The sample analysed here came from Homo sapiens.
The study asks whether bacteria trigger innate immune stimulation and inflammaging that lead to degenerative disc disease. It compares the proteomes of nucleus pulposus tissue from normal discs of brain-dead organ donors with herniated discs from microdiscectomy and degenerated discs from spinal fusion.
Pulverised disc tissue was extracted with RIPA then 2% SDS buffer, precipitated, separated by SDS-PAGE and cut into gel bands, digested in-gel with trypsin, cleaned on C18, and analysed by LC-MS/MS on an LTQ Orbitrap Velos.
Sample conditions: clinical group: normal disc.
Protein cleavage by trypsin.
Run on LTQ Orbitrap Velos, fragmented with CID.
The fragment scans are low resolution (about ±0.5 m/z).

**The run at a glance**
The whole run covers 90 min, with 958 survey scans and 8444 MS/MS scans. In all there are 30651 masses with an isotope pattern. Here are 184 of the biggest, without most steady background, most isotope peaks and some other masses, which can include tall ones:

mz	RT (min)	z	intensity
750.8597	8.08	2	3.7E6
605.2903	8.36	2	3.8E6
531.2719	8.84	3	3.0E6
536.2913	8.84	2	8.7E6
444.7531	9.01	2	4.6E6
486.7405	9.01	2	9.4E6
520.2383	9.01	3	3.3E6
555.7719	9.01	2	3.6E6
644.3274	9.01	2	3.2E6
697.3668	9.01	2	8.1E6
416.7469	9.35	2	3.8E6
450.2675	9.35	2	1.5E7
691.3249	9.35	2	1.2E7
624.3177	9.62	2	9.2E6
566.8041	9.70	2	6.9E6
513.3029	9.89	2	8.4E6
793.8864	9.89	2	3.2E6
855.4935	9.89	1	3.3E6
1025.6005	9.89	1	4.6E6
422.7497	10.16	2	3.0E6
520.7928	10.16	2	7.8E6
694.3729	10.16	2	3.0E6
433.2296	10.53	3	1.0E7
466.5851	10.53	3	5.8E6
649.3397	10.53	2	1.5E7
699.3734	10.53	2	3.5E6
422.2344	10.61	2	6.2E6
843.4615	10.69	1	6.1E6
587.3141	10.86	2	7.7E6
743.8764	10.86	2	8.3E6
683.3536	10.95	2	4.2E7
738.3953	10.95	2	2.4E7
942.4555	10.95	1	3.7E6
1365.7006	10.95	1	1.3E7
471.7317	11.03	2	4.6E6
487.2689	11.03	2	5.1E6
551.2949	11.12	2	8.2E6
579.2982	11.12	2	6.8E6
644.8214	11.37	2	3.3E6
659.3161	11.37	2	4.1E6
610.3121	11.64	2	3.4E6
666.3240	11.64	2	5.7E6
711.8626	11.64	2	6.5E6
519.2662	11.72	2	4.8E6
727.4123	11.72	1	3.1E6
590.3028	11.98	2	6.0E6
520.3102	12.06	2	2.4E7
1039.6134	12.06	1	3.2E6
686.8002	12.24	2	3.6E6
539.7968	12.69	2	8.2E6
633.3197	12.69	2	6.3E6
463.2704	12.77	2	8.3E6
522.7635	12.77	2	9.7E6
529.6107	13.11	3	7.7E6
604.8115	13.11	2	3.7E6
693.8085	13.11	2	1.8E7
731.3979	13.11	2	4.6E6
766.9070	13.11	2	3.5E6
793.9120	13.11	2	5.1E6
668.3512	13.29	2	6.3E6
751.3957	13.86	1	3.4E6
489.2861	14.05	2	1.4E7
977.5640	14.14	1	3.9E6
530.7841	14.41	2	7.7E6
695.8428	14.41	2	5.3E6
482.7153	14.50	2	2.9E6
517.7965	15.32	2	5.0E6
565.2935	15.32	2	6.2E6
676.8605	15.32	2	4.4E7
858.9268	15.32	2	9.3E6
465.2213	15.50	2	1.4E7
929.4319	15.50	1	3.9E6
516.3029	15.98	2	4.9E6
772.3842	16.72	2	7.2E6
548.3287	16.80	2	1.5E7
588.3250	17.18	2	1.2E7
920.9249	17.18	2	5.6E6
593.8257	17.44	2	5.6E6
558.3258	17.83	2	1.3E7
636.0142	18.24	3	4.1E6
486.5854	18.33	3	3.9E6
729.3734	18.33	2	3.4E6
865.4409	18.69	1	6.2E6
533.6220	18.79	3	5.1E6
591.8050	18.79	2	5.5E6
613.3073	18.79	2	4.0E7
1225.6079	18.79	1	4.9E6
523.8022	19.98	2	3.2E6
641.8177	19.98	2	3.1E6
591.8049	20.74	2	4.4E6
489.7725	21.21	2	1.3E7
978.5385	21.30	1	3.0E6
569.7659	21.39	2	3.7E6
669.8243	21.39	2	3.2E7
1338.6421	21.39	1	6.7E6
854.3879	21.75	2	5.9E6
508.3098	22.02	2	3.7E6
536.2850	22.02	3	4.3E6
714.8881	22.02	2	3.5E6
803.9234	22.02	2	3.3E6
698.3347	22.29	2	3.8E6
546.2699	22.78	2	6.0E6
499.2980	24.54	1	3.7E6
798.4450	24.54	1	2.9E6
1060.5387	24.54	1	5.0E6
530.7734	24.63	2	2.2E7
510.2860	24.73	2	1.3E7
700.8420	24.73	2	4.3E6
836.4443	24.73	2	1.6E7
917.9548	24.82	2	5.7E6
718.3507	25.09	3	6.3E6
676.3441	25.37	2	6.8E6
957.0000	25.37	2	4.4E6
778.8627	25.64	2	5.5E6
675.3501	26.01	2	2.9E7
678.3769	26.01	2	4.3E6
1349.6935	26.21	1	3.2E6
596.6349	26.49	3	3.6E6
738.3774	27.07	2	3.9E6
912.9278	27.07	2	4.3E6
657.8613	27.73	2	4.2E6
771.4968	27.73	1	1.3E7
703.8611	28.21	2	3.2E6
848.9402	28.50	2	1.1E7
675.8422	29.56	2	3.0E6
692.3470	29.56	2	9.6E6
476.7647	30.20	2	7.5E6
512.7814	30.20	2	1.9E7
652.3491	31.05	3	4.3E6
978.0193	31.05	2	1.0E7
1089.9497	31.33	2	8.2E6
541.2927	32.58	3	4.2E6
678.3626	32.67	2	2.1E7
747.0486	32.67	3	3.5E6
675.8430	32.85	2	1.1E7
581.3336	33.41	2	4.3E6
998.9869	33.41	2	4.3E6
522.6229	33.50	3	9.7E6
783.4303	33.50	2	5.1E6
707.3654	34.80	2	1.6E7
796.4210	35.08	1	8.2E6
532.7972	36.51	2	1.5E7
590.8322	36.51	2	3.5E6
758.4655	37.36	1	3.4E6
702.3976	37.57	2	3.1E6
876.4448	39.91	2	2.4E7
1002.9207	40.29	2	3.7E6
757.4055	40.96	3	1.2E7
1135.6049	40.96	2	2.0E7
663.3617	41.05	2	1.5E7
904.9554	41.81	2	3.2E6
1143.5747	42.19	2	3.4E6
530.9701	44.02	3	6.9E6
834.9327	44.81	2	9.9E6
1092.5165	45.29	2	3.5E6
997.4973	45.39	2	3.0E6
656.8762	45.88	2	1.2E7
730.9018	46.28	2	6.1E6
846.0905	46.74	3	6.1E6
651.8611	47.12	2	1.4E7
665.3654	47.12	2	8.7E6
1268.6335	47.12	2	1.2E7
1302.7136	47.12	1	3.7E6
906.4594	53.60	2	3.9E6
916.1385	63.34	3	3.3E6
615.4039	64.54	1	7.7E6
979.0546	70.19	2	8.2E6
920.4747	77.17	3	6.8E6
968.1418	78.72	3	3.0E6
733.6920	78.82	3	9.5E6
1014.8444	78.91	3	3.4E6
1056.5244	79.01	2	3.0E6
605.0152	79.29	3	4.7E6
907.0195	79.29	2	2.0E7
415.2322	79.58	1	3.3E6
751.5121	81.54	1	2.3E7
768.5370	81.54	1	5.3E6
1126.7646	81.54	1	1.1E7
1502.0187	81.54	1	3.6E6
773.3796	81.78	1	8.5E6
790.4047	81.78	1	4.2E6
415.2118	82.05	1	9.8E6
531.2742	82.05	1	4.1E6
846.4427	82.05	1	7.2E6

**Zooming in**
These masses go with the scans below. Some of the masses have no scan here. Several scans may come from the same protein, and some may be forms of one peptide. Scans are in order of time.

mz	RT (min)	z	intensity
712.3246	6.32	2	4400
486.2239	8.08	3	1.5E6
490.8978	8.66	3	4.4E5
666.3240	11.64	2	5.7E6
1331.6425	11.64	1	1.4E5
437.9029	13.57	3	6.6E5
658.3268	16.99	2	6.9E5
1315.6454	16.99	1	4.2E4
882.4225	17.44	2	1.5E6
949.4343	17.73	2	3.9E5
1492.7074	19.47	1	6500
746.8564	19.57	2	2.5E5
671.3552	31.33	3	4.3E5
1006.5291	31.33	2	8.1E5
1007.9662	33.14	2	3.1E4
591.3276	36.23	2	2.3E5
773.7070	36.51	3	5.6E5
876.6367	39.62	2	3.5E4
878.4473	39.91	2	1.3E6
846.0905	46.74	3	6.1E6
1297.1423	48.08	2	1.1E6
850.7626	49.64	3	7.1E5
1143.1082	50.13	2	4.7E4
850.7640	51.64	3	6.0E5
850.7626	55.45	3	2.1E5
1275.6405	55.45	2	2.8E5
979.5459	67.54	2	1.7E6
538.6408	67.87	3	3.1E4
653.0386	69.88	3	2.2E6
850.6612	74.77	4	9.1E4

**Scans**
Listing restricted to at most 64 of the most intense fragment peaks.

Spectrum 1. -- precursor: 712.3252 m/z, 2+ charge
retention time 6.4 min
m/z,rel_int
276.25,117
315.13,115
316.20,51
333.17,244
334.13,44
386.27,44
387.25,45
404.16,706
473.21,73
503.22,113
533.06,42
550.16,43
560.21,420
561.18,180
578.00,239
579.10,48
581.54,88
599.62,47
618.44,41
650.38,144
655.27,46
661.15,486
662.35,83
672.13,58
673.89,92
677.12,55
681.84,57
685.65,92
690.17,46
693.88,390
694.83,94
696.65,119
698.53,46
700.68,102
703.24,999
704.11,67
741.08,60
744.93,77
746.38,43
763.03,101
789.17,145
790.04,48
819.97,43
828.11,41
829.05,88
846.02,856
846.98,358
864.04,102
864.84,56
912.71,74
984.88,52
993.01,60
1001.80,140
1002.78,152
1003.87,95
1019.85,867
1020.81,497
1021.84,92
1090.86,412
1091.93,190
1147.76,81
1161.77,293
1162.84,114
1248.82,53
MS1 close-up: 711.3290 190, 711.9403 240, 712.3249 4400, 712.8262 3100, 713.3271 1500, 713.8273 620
Putative peptide: C(+71.04)SAAC(+71.04)GQTGVQTR [99%]
Protein: Cartilage intermediate layer protein 1 (CILP, O75339)
Identified fragments: y2 (276.25), b3-H2O (315.13), b3 (333.17), y3 or b4 (404.16), y4 (503.22), a5 (550.16), y5 (560.21), y5 isotope (561.18), b5 (578.00), b5 isotope (579.10), y6 (661.15), prec-H2O++ (703.24), b7-NH3 (746.38), b7 (763.03), y7 (789.17), y7 isotope (790.04), b8 (864.04)

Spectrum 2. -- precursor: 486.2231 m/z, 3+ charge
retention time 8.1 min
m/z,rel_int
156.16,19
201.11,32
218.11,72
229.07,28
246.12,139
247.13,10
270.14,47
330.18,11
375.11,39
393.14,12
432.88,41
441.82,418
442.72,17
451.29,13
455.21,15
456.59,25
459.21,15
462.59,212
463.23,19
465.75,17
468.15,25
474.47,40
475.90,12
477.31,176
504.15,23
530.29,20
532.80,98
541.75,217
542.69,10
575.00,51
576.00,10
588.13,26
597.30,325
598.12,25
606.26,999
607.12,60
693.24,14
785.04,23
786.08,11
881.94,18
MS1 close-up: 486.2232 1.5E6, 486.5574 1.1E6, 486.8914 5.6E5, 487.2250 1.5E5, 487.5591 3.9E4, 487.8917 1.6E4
Putative peptide: AC(+71.04)EEAPPSAAHFR [99%]
Protein: Cartilage intermediate layer protein 1 (CILP, O75339)
Identified fragments: a2 (218.11), b2 (246.12), b3 (375.11), y8-H2O++ (432.88), y8++ (441.82), y12+++ (462.59), y9++ (477.31), b4 (504.15), y4 (530.29), y10-H2O++ (532.80), y10++ (541.75), y11-H2O++ (597.30), y11++ (606.26)

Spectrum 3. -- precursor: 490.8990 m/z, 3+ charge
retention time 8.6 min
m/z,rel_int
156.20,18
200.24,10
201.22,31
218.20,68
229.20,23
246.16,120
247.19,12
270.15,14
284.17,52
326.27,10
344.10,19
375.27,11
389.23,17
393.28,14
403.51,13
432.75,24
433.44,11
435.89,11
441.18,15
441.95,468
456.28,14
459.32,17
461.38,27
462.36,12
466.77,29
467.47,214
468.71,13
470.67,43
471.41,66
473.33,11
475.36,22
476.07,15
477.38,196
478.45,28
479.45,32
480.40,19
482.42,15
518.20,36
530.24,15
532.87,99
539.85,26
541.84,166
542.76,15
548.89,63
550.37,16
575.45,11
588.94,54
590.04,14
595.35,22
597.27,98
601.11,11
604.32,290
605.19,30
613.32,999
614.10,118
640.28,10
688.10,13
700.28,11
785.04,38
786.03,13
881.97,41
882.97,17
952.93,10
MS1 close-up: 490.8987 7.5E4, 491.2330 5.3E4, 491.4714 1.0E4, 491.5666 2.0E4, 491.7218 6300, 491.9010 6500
Compared with scan 2, the neutral mass is about 14.03 Da heavier. Shared peaks include that scan's y8++, y9++ and y10++. Moved by the same mass, divided by the ion's charge: scan 2's y11++ to 613.32, y12+++ to 467.47.
Putative peptide: AC(+71.04)E(+14.02)EAPPSAAHFR [60%]; AC(+71.04)EE(+14.02)APPSAAHFR [30%]
Localization is not certain.
Protein: Cartilage intermediate layer protein 1 (CILP, O75339)
Identified fragments under the best match: y8++ (441.95), y12+++ (467.47), y9++ (477.38), y10-H2O++ or y10-NH3++ (532.87), y10++ (541.84), b5 (588.94), b5 isotope (590.04), y11-H2O++ (604.32), y11++ (613.32), y7 (785.04), y7 isotope (786.03)

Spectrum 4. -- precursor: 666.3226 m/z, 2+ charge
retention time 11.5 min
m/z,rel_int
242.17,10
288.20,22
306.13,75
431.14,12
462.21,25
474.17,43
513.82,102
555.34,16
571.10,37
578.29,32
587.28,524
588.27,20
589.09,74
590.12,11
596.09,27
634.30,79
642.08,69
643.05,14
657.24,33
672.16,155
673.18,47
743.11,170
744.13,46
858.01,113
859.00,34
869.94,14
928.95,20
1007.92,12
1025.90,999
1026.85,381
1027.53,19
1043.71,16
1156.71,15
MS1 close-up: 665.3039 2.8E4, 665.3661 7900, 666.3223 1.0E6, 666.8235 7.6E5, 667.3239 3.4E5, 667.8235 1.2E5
Putative peptide: SAM(+15.99)PADAPLC(+71.04)LR [99%]
Protein: Fibromodulin (FMOD, Q06828)
Identified fragments: b3 (306.13), y3 (462.21), b5 (474.17), y9++ (513.82), b6-H2O (571.10), y10-H2O++ (578.29), y10++ (587.28), b6 (589.09), b6 isotope (590.12), b7-H2O (642.08), b7-H2O isotope (643.05), prec-H2O++ (657.24), y5 (672.16), y5 isotope (673.18), y6 (743.11), y6 isotope (744.13)

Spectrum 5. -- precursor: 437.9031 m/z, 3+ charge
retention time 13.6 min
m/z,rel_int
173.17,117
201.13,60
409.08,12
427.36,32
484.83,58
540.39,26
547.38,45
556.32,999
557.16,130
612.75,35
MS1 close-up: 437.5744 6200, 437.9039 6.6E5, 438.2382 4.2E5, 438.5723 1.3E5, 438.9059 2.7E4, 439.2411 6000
Putative peptide: SLE(+14.02)DLQLTHNK [35%]; something unlisted [65%]
Protein: Lumican (LUM, P51884), if the peptide is right
Identified fragments: a2 (173.17), b2 (201.13), y7++ (427.36), y8++ (484.83), y9-H2O++ (547.38), y9++ (556.32), y10++ (612.75)

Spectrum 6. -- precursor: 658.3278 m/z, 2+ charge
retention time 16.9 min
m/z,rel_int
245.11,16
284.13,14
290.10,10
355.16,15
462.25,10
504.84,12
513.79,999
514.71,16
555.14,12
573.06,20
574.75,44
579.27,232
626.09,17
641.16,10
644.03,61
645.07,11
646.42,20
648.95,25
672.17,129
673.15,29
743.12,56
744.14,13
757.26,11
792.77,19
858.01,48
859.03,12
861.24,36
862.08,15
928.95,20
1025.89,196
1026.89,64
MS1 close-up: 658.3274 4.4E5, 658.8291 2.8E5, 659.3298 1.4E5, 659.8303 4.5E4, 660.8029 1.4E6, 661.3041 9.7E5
Compared with scan 4, the neutral mass is about 15.99 Da lighter. The peaks in common include that scan's y5, y6 and y9++. Moved by the same mass, divided by the ion's charge: scan 4's y10++ to 579.27.
Putative peptide: SAMPADAPLC(+71.04)LR [99%]
Protein: Fibromodulin (FMOD, Q06828)
Identified fragments: y9++ (513.79), y10++ (579.27), b7 (644.03), b7 isotope (645.07), prec-H2O++ (648.95), y5 (672.17), y5 isotope (673.15), y6 (743.12), y6 isotope (744.14), y7 (858.01), y7 isotope (859.03)

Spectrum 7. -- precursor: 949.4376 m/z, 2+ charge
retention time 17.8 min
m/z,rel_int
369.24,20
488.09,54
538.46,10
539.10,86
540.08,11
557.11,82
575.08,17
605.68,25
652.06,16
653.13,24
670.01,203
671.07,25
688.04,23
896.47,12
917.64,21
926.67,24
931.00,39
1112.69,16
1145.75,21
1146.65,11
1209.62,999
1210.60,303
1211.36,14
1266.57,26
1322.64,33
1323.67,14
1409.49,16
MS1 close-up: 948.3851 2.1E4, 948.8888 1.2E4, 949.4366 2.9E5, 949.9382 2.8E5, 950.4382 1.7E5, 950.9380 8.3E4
Putative peptide: (+57.02)-ISETSLPPDM(+15.99)YEC(+71.04)LR [30%]; something unlisted [70%]
Protein: Lumican (LUM, P51884), if the peptide is right
Identified fragments: b3-H2O (369.24), b4 (488.09), b5-H2O or y8++ (557.11), y9++ (605.68), y10-H2O++ (653.13), b6-H2O (670.01), b6-H2O isotope (671.07), b6 (688.04)

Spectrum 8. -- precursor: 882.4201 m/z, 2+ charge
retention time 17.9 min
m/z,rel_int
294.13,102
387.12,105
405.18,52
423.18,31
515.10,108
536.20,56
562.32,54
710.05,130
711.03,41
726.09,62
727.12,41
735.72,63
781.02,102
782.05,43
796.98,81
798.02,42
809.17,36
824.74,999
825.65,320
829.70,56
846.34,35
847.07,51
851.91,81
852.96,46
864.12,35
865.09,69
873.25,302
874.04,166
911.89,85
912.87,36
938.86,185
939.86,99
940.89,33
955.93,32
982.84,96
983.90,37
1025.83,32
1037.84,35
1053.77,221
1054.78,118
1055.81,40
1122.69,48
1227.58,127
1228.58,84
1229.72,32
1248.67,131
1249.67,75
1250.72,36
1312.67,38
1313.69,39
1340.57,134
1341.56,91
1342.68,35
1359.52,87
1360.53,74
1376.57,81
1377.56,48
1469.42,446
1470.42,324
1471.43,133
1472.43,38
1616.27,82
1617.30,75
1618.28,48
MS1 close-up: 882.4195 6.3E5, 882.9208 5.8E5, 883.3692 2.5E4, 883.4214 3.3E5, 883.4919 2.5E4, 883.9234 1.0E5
Putative peptide: DRDQPNVSAAC(+71.04)LEFK [99%]
Protein: Cartilage intermediate layer protein 1 (CILP, O75339)
Identified fragments: y2 (294.13), b3 (387.12), y3-H2O (405.18), y3 (423.18), b4 (515.10), y4 (536.20), y5 (710.05), y5 isotope (711.03), b6 (726.09), y14++ (824.74), prec-H2O++ (873.25), y12-H2O (1359.52)

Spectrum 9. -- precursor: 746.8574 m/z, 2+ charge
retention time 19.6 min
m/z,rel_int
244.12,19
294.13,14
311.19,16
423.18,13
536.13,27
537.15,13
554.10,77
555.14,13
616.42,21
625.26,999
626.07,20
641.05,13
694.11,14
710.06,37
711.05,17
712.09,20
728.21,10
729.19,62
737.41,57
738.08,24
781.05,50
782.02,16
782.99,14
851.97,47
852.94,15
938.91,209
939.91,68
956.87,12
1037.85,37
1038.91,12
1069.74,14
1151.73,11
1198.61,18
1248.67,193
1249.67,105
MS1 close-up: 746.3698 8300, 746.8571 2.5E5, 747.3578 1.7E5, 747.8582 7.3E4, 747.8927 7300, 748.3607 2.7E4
Putative peptide: DQPNVSAAC(+71.04)LEFK [99%]
Protein: Cartilage intermediate layer protein 1 (CILP, O75339)
Identified fragments: b5 (554.10), b5 isotope (555.14), y11-H2O++ (616.42), y11++ (625.26), y5 (710.06), y5 isotope (711.05), b7 (712.09), y6 (781.05), y6 isotope (782.02)

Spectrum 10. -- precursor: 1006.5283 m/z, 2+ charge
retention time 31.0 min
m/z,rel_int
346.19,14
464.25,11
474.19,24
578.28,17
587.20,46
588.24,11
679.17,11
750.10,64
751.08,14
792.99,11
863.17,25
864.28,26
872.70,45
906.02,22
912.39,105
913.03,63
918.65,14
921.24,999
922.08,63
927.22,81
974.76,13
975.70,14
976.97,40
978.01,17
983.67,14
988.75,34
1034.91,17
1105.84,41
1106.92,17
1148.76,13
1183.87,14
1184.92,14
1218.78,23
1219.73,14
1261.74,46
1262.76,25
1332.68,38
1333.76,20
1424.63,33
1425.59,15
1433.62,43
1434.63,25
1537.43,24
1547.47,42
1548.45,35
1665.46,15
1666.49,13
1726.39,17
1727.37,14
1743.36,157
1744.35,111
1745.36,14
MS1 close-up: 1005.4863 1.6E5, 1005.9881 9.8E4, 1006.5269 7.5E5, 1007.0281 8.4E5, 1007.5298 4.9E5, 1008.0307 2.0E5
Putative peptide: (+57.02)-IPPVNTNLENLYLQGNR [90%]
Protein: Fibromodulin (FMOD, Q06828)
Identified fragments: y4 (474.19), y5 (587.20), y5 isotope (588.24), y6 (750.10), y6 isotope (751.08), y7 (863.17), y15++ (872.70), y16-H2O++ (912.39), y16++ (921.24)

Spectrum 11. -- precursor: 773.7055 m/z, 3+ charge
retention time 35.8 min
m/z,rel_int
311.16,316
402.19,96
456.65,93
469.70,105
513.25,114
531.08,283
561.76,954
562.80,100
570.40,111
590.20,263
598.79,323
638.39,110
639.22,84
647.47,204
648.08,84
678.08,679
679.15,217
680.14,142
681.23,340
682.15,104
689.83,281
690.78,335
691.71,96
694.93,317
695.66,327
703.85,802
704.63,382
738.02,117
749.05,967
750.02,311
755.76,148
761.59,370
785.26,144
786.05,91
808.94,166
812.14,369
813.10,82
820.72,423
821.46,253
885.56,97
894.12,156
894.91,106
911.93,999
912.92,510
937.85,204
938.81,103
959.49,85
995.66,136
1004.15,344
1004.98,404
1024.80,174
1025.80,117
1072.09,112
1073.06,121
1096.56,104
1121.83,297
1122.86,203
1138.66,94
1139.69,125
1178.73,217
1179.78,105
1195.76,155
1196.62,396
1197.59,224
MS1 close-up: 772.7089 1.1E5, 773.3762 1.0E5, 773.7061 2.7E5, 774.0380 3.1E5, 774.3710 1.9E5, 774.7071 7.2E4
Putative peptide: not identified

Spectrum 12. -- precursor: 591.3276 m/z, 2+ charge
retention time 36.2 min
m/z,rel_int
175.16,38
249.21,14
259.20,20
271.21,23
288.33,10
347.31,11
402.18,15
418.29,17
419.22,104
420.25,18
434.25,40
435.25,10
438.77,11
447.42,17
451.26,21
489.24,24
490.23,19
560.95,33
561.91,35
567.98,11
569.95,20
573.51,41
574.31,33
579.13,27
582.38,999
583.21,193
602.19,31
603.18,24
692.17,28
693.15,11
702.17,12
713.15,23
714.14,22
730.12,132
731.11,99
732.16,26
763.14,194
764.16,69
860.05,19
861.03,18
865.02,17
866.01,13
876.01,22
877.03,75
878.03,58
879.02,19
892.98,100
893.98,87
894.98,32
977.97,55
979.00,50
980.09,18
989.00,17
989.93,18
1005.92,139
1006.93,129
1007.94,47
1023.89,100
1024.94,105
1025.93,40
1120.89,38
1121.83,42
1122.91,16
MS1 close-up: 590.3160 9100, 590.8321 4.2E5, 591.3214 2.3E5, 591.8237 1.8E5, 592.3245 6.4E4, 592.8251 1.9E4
Putative peptide: RFN(+0.98)ALQYLR [85%]; RFNALQYLR via the M+1 peak [5%]
Protein: Lumican (LUM, P51884)
Identified fragments under the best match: y1 (175.16), y2-NH3 (271.21), b3 (419.22), b3 isotope (420.25), y3-NH3 (434.25), y3-NH3 isotope (435.25), y3 (451.26), y4 (579.13), prec-H2O++ (582.38), y5 (692.17), y5 isotope (693.15), b6-H2O (713.15), y6 (763.14), y6 isotope (764.16)

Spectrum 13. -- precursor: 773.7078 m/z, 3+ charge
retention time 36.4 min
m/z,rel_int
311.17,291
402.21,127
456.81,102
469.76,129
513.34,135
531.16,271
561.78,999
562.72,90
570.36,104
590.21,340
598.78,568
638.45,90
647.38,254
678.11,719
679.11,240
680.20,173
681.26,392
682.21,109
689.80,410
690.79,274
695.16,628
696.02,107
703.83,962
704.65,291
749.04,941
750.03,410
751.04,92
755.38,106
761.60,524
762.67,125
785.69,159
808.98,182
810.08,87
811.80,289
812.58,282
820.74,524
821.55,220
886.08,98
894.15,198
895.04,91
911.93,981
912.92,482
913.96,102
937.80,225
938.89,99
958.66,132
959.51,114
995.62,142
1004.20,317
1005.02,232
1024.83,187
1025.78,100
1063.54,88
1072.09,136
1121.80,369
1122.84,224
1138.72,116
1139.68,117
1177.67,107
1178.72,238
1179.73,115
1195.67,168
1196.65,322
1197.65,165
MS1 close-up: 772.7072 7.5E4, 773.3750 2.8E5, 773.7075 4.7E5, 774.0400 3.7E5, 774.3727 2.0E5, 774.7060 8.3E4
Putative peptide: no reliable match

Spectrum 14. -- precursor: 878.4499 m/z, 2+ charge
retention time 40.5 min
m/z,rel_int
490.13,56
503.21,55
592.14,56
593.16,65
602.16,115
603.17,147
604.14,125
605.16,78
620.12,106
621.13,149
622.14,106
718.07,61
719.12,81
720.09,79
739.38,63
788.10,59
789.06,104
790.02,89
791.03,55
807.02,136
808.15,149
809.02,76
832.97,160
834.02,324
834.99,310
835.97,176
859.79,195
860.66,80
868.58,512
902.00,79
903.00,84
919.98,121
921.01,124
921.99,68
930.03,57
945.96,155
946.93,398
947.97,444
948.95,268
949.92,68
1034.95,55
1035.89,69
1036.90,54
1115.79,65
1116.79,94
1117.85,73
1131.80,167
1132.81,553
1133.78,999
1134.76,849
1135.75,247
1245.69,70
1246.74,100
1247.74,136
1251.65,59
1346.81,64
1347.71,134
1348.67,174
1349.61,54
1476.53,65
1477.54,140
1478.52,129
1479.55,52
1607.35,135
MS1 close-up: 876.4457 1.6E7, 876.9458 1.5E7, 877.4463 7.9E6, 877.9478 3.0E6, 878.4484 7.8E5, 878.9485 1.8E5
Putative peptide: VFDFLVDSINKAMEK [99%]
Protein: Unconventional myosin-Ie (MYO1E, Q12965)
Identified fragments: y11 (1247.74)

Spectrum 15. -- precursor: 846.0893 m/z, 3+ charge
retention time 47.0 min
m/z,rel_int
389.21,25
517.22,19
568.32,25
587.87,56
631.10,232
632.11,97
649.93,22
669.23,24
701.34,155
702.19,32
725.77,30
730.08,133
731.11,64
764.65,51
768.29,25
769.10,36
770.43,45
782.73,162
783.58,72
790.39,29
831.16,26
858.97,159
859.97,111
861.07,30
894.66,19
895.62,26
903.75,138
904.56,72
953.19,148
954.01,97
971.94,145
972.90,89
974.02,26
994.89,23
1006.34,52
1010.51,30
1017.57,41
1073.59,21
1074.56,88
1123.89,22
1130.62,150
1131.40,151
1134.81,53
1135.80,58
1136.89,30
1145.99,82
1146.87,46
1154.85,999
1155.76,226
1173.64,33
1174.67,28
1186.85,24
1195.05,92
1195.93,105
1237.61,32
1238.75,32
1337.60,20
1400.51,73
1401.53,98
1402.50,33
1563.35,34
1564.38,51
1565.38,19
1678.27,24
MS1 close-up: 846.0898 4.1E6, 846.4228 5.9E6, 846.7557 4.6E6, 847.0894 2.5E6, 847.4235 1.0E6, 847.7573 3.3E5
Putative peptide: NIPTVNENLENYYLEVNQLEK [99%]
Protein: Lumican (LUM, P51884)
Identified fragments: y3 (389.21), y4 (517.22), y9++ (568.32), y5 (631.10), y5 isotope (632.11), y10++ (649.93), b12++ (701.34), y6 (730.08), y6 isotope (731.11), b7 (768.29), b13++ (782.73), y7 (858.97), y7 isotope (859.97), b15++ (903.75), b16++ (953.19), y16++ (1006.34), b17++ (1010.51), b18++ (1074.56), b19++ (1131.40), y19-H2O++ (1145.99), y19++ (1154.85), b20++ (1195.93), b12 (1401.53), b12 isotope (1402.50), b13 (1564.38), b13 isotope (1565.38)

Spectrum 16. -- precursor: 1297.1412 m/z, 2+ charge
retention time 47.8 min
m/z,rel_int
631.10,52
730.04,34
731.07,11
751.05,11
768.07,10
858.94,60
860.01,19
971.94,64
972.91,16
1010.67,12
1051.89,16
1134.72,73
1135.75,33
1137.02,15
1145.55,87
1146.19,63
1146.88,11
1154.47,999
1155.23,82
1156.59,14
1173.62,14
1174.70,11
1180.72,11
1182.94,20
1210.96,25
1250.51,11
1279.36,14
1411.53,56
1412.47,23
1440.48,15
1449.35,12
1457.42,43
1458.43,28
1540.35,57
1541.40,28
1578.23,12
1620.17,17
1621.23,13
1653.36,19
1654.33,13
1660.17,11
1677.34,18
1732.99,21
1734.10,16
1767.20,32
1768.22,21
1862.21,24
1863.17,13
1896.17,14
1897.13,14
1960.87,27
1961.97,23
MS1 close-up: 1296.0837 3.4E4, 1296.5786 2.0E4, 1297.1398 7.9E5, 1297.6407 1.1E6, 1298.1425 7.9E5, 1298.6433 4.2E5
Putative peptide: (+57.02)-NIPTVNENLENYYLEVNQLEK [35%]; something unlisted [65%]
Protein: Lumican (LUM, P51884), if the peptide is right
Identified fragments: y5 (631.10), y6 (730.04), y6 isotope (731.07)

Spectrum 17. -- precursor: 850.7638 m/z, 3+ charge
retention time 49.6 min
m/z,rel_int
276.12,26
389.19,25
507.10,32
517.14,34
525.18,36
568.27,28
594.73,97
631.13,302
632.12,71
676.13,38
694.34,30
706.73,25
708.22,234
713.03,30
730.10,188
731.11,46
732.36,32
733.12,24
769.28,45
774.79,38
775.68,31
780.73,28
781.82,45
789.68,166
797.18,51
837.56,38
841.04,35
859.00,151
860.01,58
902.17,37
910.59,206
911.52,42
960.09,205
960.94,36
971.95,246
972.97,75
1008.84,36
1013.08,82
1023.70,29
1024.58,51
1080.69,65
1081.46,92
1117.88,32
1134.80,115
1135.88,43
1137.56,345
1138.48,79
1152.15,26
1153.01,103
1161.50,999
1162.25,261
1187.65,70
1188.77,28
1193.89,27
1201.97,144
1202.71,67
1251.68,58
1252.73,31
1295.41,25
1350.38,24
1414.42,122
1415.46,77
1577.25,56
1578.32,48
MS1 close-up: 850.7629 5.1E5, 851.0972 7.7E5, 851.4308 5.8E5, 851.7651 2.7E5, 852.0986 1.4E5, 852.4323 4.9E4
Putative peptide: NIPTVNE(+14.02)NLENYYLEVNQLEK [45%]; NIPTVNENLE(+14.02)NYYLEVNQLEK [45%]; something unlisted [10%]
Localization is not certain.
Protein: Lumican (LUM, P51884)
Identified fragments under the best match: y2 (276.12), y3 (389.19), b5-H2O (507.10), y4 (517.14), b5 (525.18), y9++ (568.27), y5 (631.13), y5 isotope (632.12), y11++ (706.73), b12++ (708.22), y6 (730.10), y6 isotope (731.11), b13-H2O++ (780.73), b13++ (789.68), y7 (859.00), y7 isotope (860.01), b15++ (910.59), b16++ (960.09), y16++ (1013.08), b18++ (1081.46), y19-H2O++ (1153.01), y19++ (1162.25)

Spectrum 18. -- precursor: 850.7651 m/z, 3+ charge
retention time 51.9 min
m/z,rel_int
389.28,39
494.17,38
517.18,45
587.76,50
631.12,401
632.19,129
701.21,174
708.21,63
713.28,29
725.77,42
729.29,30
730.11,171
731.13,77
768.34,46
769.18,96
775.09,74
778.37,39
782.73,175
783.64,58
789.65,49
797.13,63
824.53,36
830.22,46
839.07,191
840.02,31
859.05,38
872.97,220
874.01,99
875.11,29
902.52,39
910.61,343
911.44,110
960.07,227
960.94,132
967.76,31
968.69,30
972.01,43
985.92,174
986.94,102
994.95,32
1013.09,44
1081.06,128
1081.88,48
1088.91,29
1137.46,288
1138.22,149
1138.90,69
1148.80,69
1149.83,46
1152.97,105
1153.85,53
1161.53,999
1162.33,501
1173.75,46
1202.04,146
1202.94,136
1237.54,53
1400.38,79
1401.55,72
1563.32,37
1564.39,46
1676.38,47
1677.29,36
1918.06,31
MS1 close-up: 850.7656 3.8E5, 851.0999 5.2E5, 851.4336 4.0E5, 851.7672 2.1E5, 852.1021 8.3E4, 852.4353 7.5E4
Against scan 15, the neutral mass is about 14.03 Da heavier. Shared peaks include that scan's b7, b12++, b13, b13++, y4, y5 and y6. Moved by the same mass, divided by the ion's charge: scan 15's b15++ to 910.61, b16++ to 960.07, y7 to 872.97.
Putative peptide: NIPTVNENLENYYLE(+14.02)VNQLEK [90%]
Protein: Lumican (LUM, P51884)
Identified fragments: y4 (517.18), y5 (631.12), y5 isotope (632.19), b12++ (701.21), y6 (730.11), y6 isotope (731.13), b7 (768.34), y12-H2O++ (769.18), y12++ (778.37), b13++ (782.73), b14-H2O++ (830.22), b14++ (839.07), y7 (872.97), y7 isotope (874.01), b15++ (910.61), b16++ (960.07), b18++ (1081.06), y19-H2O++ (1152.97), b13 (1564.39)

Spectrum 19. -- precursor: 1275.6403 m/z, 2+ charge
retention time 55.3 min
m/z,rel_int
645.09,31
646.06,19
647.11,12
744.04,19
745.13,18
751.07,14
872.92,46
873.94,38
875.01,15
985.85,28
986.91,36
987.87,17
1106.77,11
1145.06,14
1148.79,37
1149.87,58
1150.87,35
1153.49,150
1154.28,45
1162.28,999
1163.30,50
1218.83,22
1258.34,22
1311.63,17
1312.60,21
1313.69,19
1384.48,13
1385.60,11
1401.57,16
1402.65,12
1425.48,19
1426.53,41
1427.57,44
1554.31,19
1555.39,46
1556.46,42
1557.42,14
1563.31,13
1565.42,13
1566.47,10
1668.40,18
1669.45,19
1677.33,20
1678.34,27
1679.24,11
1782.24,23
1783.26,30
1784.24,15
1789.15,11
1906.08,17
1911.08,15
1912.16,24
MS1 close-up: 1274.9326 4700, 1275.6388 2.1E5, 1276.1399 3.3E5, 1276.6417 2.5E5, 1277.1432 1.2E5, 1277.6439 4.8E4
Putative peptide: NIPTVNENLENYYLEVNQLE(+14.02)K [80%]; something unlisted [20%]
Protein: Lumican (LUM, P51884), if the peptide is right
Identified fragments: y9 (1149.87), y9 isotope (1150.87), y19-H2O++ (1153.49), y19++ (1162.28), y20++ (1218.83), y10 (1312.60), y10 isotope (1313.69), y15 (1912.16)

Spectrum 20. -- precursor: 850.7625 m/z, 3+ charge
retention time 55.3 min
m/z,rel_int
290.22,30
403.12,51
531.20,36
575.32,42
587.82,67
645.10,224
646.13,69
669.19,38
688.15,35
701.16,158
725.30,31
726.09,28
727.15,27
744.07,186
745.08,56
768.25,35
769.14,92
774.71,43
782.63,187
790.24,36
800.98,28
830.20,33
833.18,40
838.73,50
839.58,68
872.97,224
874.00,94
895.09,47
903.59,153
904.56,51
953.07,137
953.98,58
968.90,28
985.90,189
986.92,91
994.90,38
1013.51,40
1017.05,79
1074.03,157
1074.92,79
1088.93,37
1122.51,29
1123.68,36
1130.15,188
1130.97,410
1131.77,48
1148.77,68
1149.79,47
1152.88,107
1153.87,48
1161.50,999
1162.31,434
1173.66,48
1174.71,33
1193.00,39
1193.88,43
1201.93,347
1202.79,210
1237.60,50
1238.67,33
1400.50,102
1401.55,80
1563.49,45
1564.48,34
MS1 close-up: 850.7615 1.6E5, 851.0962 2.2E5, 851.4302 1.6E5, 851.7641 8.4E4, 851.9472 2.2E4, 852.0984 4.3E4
The same precursor as scan 18, but 3 min later. A modification may sit on another residue here, which would move the fragments between the two sites. Recurring here: scan 18's b7, b12++ and b13++.
Putative peptide: NIPTVNENLENYYLEVNQLE(+14.02)K [90%]
Protein: Lumican (LUM, P51884)
Identified fragments: y2 (290.22), y3 (403.12), y4 (531.20), y9++ (575.32), y5 (645.10), y5 isotope (646.13), b12++ (701.16), y6 (744.07), y6 isotope (745.08), b7 (768.25), y12-H2O++ (769.14), b13++ (782.63), b15++ (903.59), b16++ (953.07), y16++ (1013.51), b19++ (1130.97), y19-H2O++ (1152.88)

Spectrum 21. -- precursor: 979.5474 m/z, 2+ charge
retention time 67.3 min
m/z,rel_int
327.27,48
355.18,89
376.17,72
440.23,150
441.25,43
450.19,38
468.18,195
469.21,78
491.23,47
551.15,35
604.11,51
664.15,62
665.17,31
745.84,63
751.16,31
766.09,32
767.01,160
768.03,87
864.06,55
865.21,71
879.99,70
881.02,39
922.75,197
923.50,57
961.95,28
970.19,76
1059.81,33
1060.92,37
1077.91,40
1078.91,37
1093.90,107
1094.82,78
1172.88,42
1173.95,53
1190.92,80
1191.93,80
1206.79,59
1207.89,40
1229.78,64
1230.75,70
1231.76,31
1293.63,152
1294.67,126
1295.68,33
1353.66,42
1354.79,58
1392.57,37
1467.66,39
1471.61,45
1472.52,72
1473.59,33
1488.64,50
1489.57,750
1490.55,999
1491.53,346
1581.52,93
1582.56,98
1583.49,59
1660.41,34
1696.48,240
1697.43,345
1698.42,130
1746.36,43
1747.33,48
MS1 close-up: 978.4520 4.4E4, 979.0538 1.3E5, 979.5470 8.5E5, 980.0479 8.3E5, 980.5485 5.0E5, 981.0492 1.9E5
Putative peptide: LPSGLPVSLLTLYLDNN(+0.98)K [50%]; LPSGLPVSLLTLYLDN(+0.98)NK [45%]
Localization is not certain.
Protein: Lumican (LUM, P51884)
Identified fragments under the best match: a4 (327.27), b4 (355.18), y3 (376.17), a5 (440.23), b5-H2O (450.19), b5 (468.18), b5 isotope (469.21), y4 (491.23), y13++ (745.84), y6 (767.01), y6 isotope (768.03), y17++ (922.75), b12 (1191.93), b13 (1354.79), y13 (1490.55), y13 isotope (1491.53)

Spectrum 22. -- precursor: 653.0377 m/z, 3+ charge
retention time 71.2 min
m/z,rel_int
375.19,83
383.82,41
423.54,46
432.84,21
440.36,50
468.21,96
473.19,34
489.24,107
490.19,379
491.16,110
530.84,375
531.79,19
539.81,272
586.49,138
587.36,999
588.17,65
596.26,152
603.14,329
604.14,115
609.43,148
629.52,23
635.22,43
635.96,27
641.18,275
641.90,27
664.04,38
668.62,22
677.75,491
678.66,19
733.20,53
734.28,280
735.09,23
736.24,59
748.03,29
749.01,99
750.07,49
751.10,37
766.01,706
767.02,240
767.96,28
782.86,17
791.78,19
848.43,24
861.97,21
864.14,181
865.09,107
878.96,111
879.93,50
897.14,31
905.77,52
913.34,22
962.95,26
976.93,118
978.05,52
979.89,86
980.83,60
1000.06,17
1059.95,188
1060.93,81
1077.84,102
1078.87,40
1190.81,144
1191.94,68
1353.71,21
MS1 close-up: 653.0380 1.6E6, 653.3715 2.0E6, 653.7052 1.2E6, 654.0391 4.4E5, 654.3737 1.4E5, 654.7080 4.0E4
Putative peptide: LPSGLPVSLLTLYLDNNK [99%]
Protein: Lumican (LUM, P51884)
Identified fragments: y3 (375.19), b9-H2O++ (423.54), b5 (468.21), b10++ (489.24), y4 (490.19), y4 isotope (491.16), b11-H2O++ (530.84), b11++ (539.81), b12-H2O++ (587.36), b12++ (596.26), y5 (603.14), y5 isotope (604.14), b7 (664.04), b13-H2O++ (668.62), b13++ (677.75), b8-H2O (733.20), b14++ (734.28), y13-H2O++ (736.24), y6-NH3 (749.01), y6-NH3 isotope (750.07), y6 (766.01), y6 isotope (767.02), b9 (864.14), b9 isotope (865.09), b17++ (905.77), y17-H2O++ (913.34)

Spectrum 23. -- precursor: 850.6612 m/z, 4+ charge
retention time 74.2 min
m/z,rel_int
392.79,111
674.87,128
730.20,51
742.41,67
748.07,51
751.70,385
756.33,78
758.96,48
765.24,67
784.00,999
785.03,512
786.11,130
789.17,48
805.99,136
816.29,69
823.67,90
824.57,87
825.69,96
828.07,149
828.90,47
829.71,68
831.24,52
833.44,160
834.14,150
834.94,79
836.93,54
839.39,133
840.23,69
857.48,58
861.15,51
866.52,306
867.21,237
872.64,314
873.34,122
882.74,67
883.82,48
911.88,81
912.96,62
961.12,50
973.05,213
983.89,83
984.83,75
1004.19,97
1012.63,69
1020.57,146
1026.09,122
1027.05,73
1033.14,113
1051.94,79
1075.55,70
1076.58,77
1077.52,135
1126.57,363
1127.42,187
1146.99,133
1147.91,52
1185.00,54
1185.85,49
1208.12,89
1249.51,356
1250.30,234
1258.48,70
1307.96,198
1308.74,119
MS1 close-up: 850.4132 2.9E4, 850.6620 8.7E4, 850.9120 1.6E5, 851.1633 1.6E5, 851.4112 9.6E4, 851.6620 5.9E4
Putative peptide: KVPDGLPSALEQLYM(+15.99)EHNNVYTVPDSYFR via the M+1 peak [70%]; KVPDGLPSALEQLYM(+15.99)EHN(+0.98)NVYTVPDSYFR [10%]; something unlisted [20%]
The extra dalton could be deamidation or an isotope peak.
Protein: Fibromodulin (FMOD, Q06828), if the peptide is right
Identified fragments under the best match: y6++ (392.79), b20+++ (751.70), b14++ (756.33), b21+++ (805.99), b23+++ (872.64), y16++ (1026.09), b20++ (1126.57), y18++ (1146.99), b21++ (1208.12), b22-H2O++ (1249.51), b23++ (1307.96)

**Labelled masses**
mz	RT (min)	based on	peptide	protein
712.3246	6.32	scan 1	C(+71.04)SAAC(+71.04)GQTGVQTR	CILP
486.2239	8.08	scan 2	AC(+71.04)EEAPPSAAHFR	CILP
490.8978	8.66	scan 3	AC(+71.04)E(+14.02)EAPPSAAHFR (site uncertain)	CILP
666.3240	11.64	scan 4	SAM(+15.99)PADAPLC(+71.04)LR	FMOD
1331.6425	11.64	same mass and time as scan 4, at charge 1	SAM(+15.99)PADAPLC(+71.04)LR	FMOD
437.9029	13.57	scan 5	SLE(+14.02)DLQLTHNK (only a guess)	LUM, if the peptide is right
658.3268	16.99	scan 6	SAMPADAPLC(+71.04)LR	FMOD
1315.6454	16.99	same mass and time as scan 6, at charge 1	SAMPADAPLC(+71.04)LR	FMOD
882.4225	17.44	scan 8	DRDQPNVSAAC(+71.04)LEFK	CILP
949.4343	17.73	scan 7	(+57.02)-ISETSLPPDM(+15.99)YEC(+71.04)LR (only a guess)	LUM, if the peptide is right
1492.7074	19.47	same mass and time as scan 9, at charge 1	DQPNVSAAC(+71.04)LEFK	CILP
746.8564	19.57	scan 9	DQPNVSAAC(+71.04)LEFK	CILP
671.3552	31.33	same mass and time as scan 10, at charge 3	(+57.02)-IPPVNTNLENLYLQGNR	FMOD
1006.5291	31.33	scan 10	(+57.02)-IPPVNTNLENLYLQGNR	FMOD
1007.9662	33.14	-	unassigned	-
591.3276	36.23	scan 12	RFN(+0.98)ALQYLR (modification uncertain)	LUM
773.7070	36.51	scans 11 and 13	unassigned	-
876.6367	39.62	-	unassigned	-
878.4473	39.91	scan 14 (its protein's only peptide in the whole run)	VFDFLVDSINKAMEK	MYO1E (rests on one peptide)
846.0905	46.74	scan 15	NIPTVNENLENYYLEVNQLEK	LUM
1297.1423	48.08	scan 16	(+57.02)-NIPTVNENLENYYLEVNQLEK (only a guess)	LUM, if the peptide is right
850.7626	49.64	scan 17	NIPTVNE(+14.02)NLENYYLEVNQLEK (site uncertain)	LUM
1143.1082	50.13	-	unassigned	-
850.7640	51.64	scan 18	NIPTVNENLENYYLE(+14.02)VNQLEK	LUM
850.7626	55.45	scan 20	NIPTVNENLENYYLEVNQLE(+14.02)K	LUM
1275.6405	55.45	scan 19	NIPTVNENLENYYLEVNQLE(+14.02)K (uncertain)	LUM, if the peptide is right
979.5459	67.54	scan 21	LPSGLPVSLLTLYLDNN(+0.98)K (site uncertain)	LUM
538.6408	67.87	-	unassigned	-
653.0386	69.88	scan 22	LPSGLPVSLLTLYLDNNK	LUM
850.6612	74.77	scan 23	KVPDGLPSALEQLYM(+15.99)EHNNVYTVPDSYFR via the M+1 peak (uncertain)	FMOD, if the peptide is right

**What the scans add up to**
- Scans 1, 2, 3, 8 and 9: 4 peptides of Cartilage intermediate layer protein 1 (CILP, O75339). These scans cover residues 161-173, 901-913 and 995-1009 of its 1184 residues.
- Scans 4, 6 and 10: 2 peptides of Fibromodulin (FMOD, Q06828). These scans cover residues 308-324 and 358-369 of its 376 residues. Scan 23 may belong here too.
- Scans 12, 15, 17, 18, 20, 21 and 22: 3 peptides of Lumican (LUM, P51884). These scans cover residues 199-216, 227-235 and 268-288 of its 338 residues. Scans 5, 7, 16 and 19 may belong here too.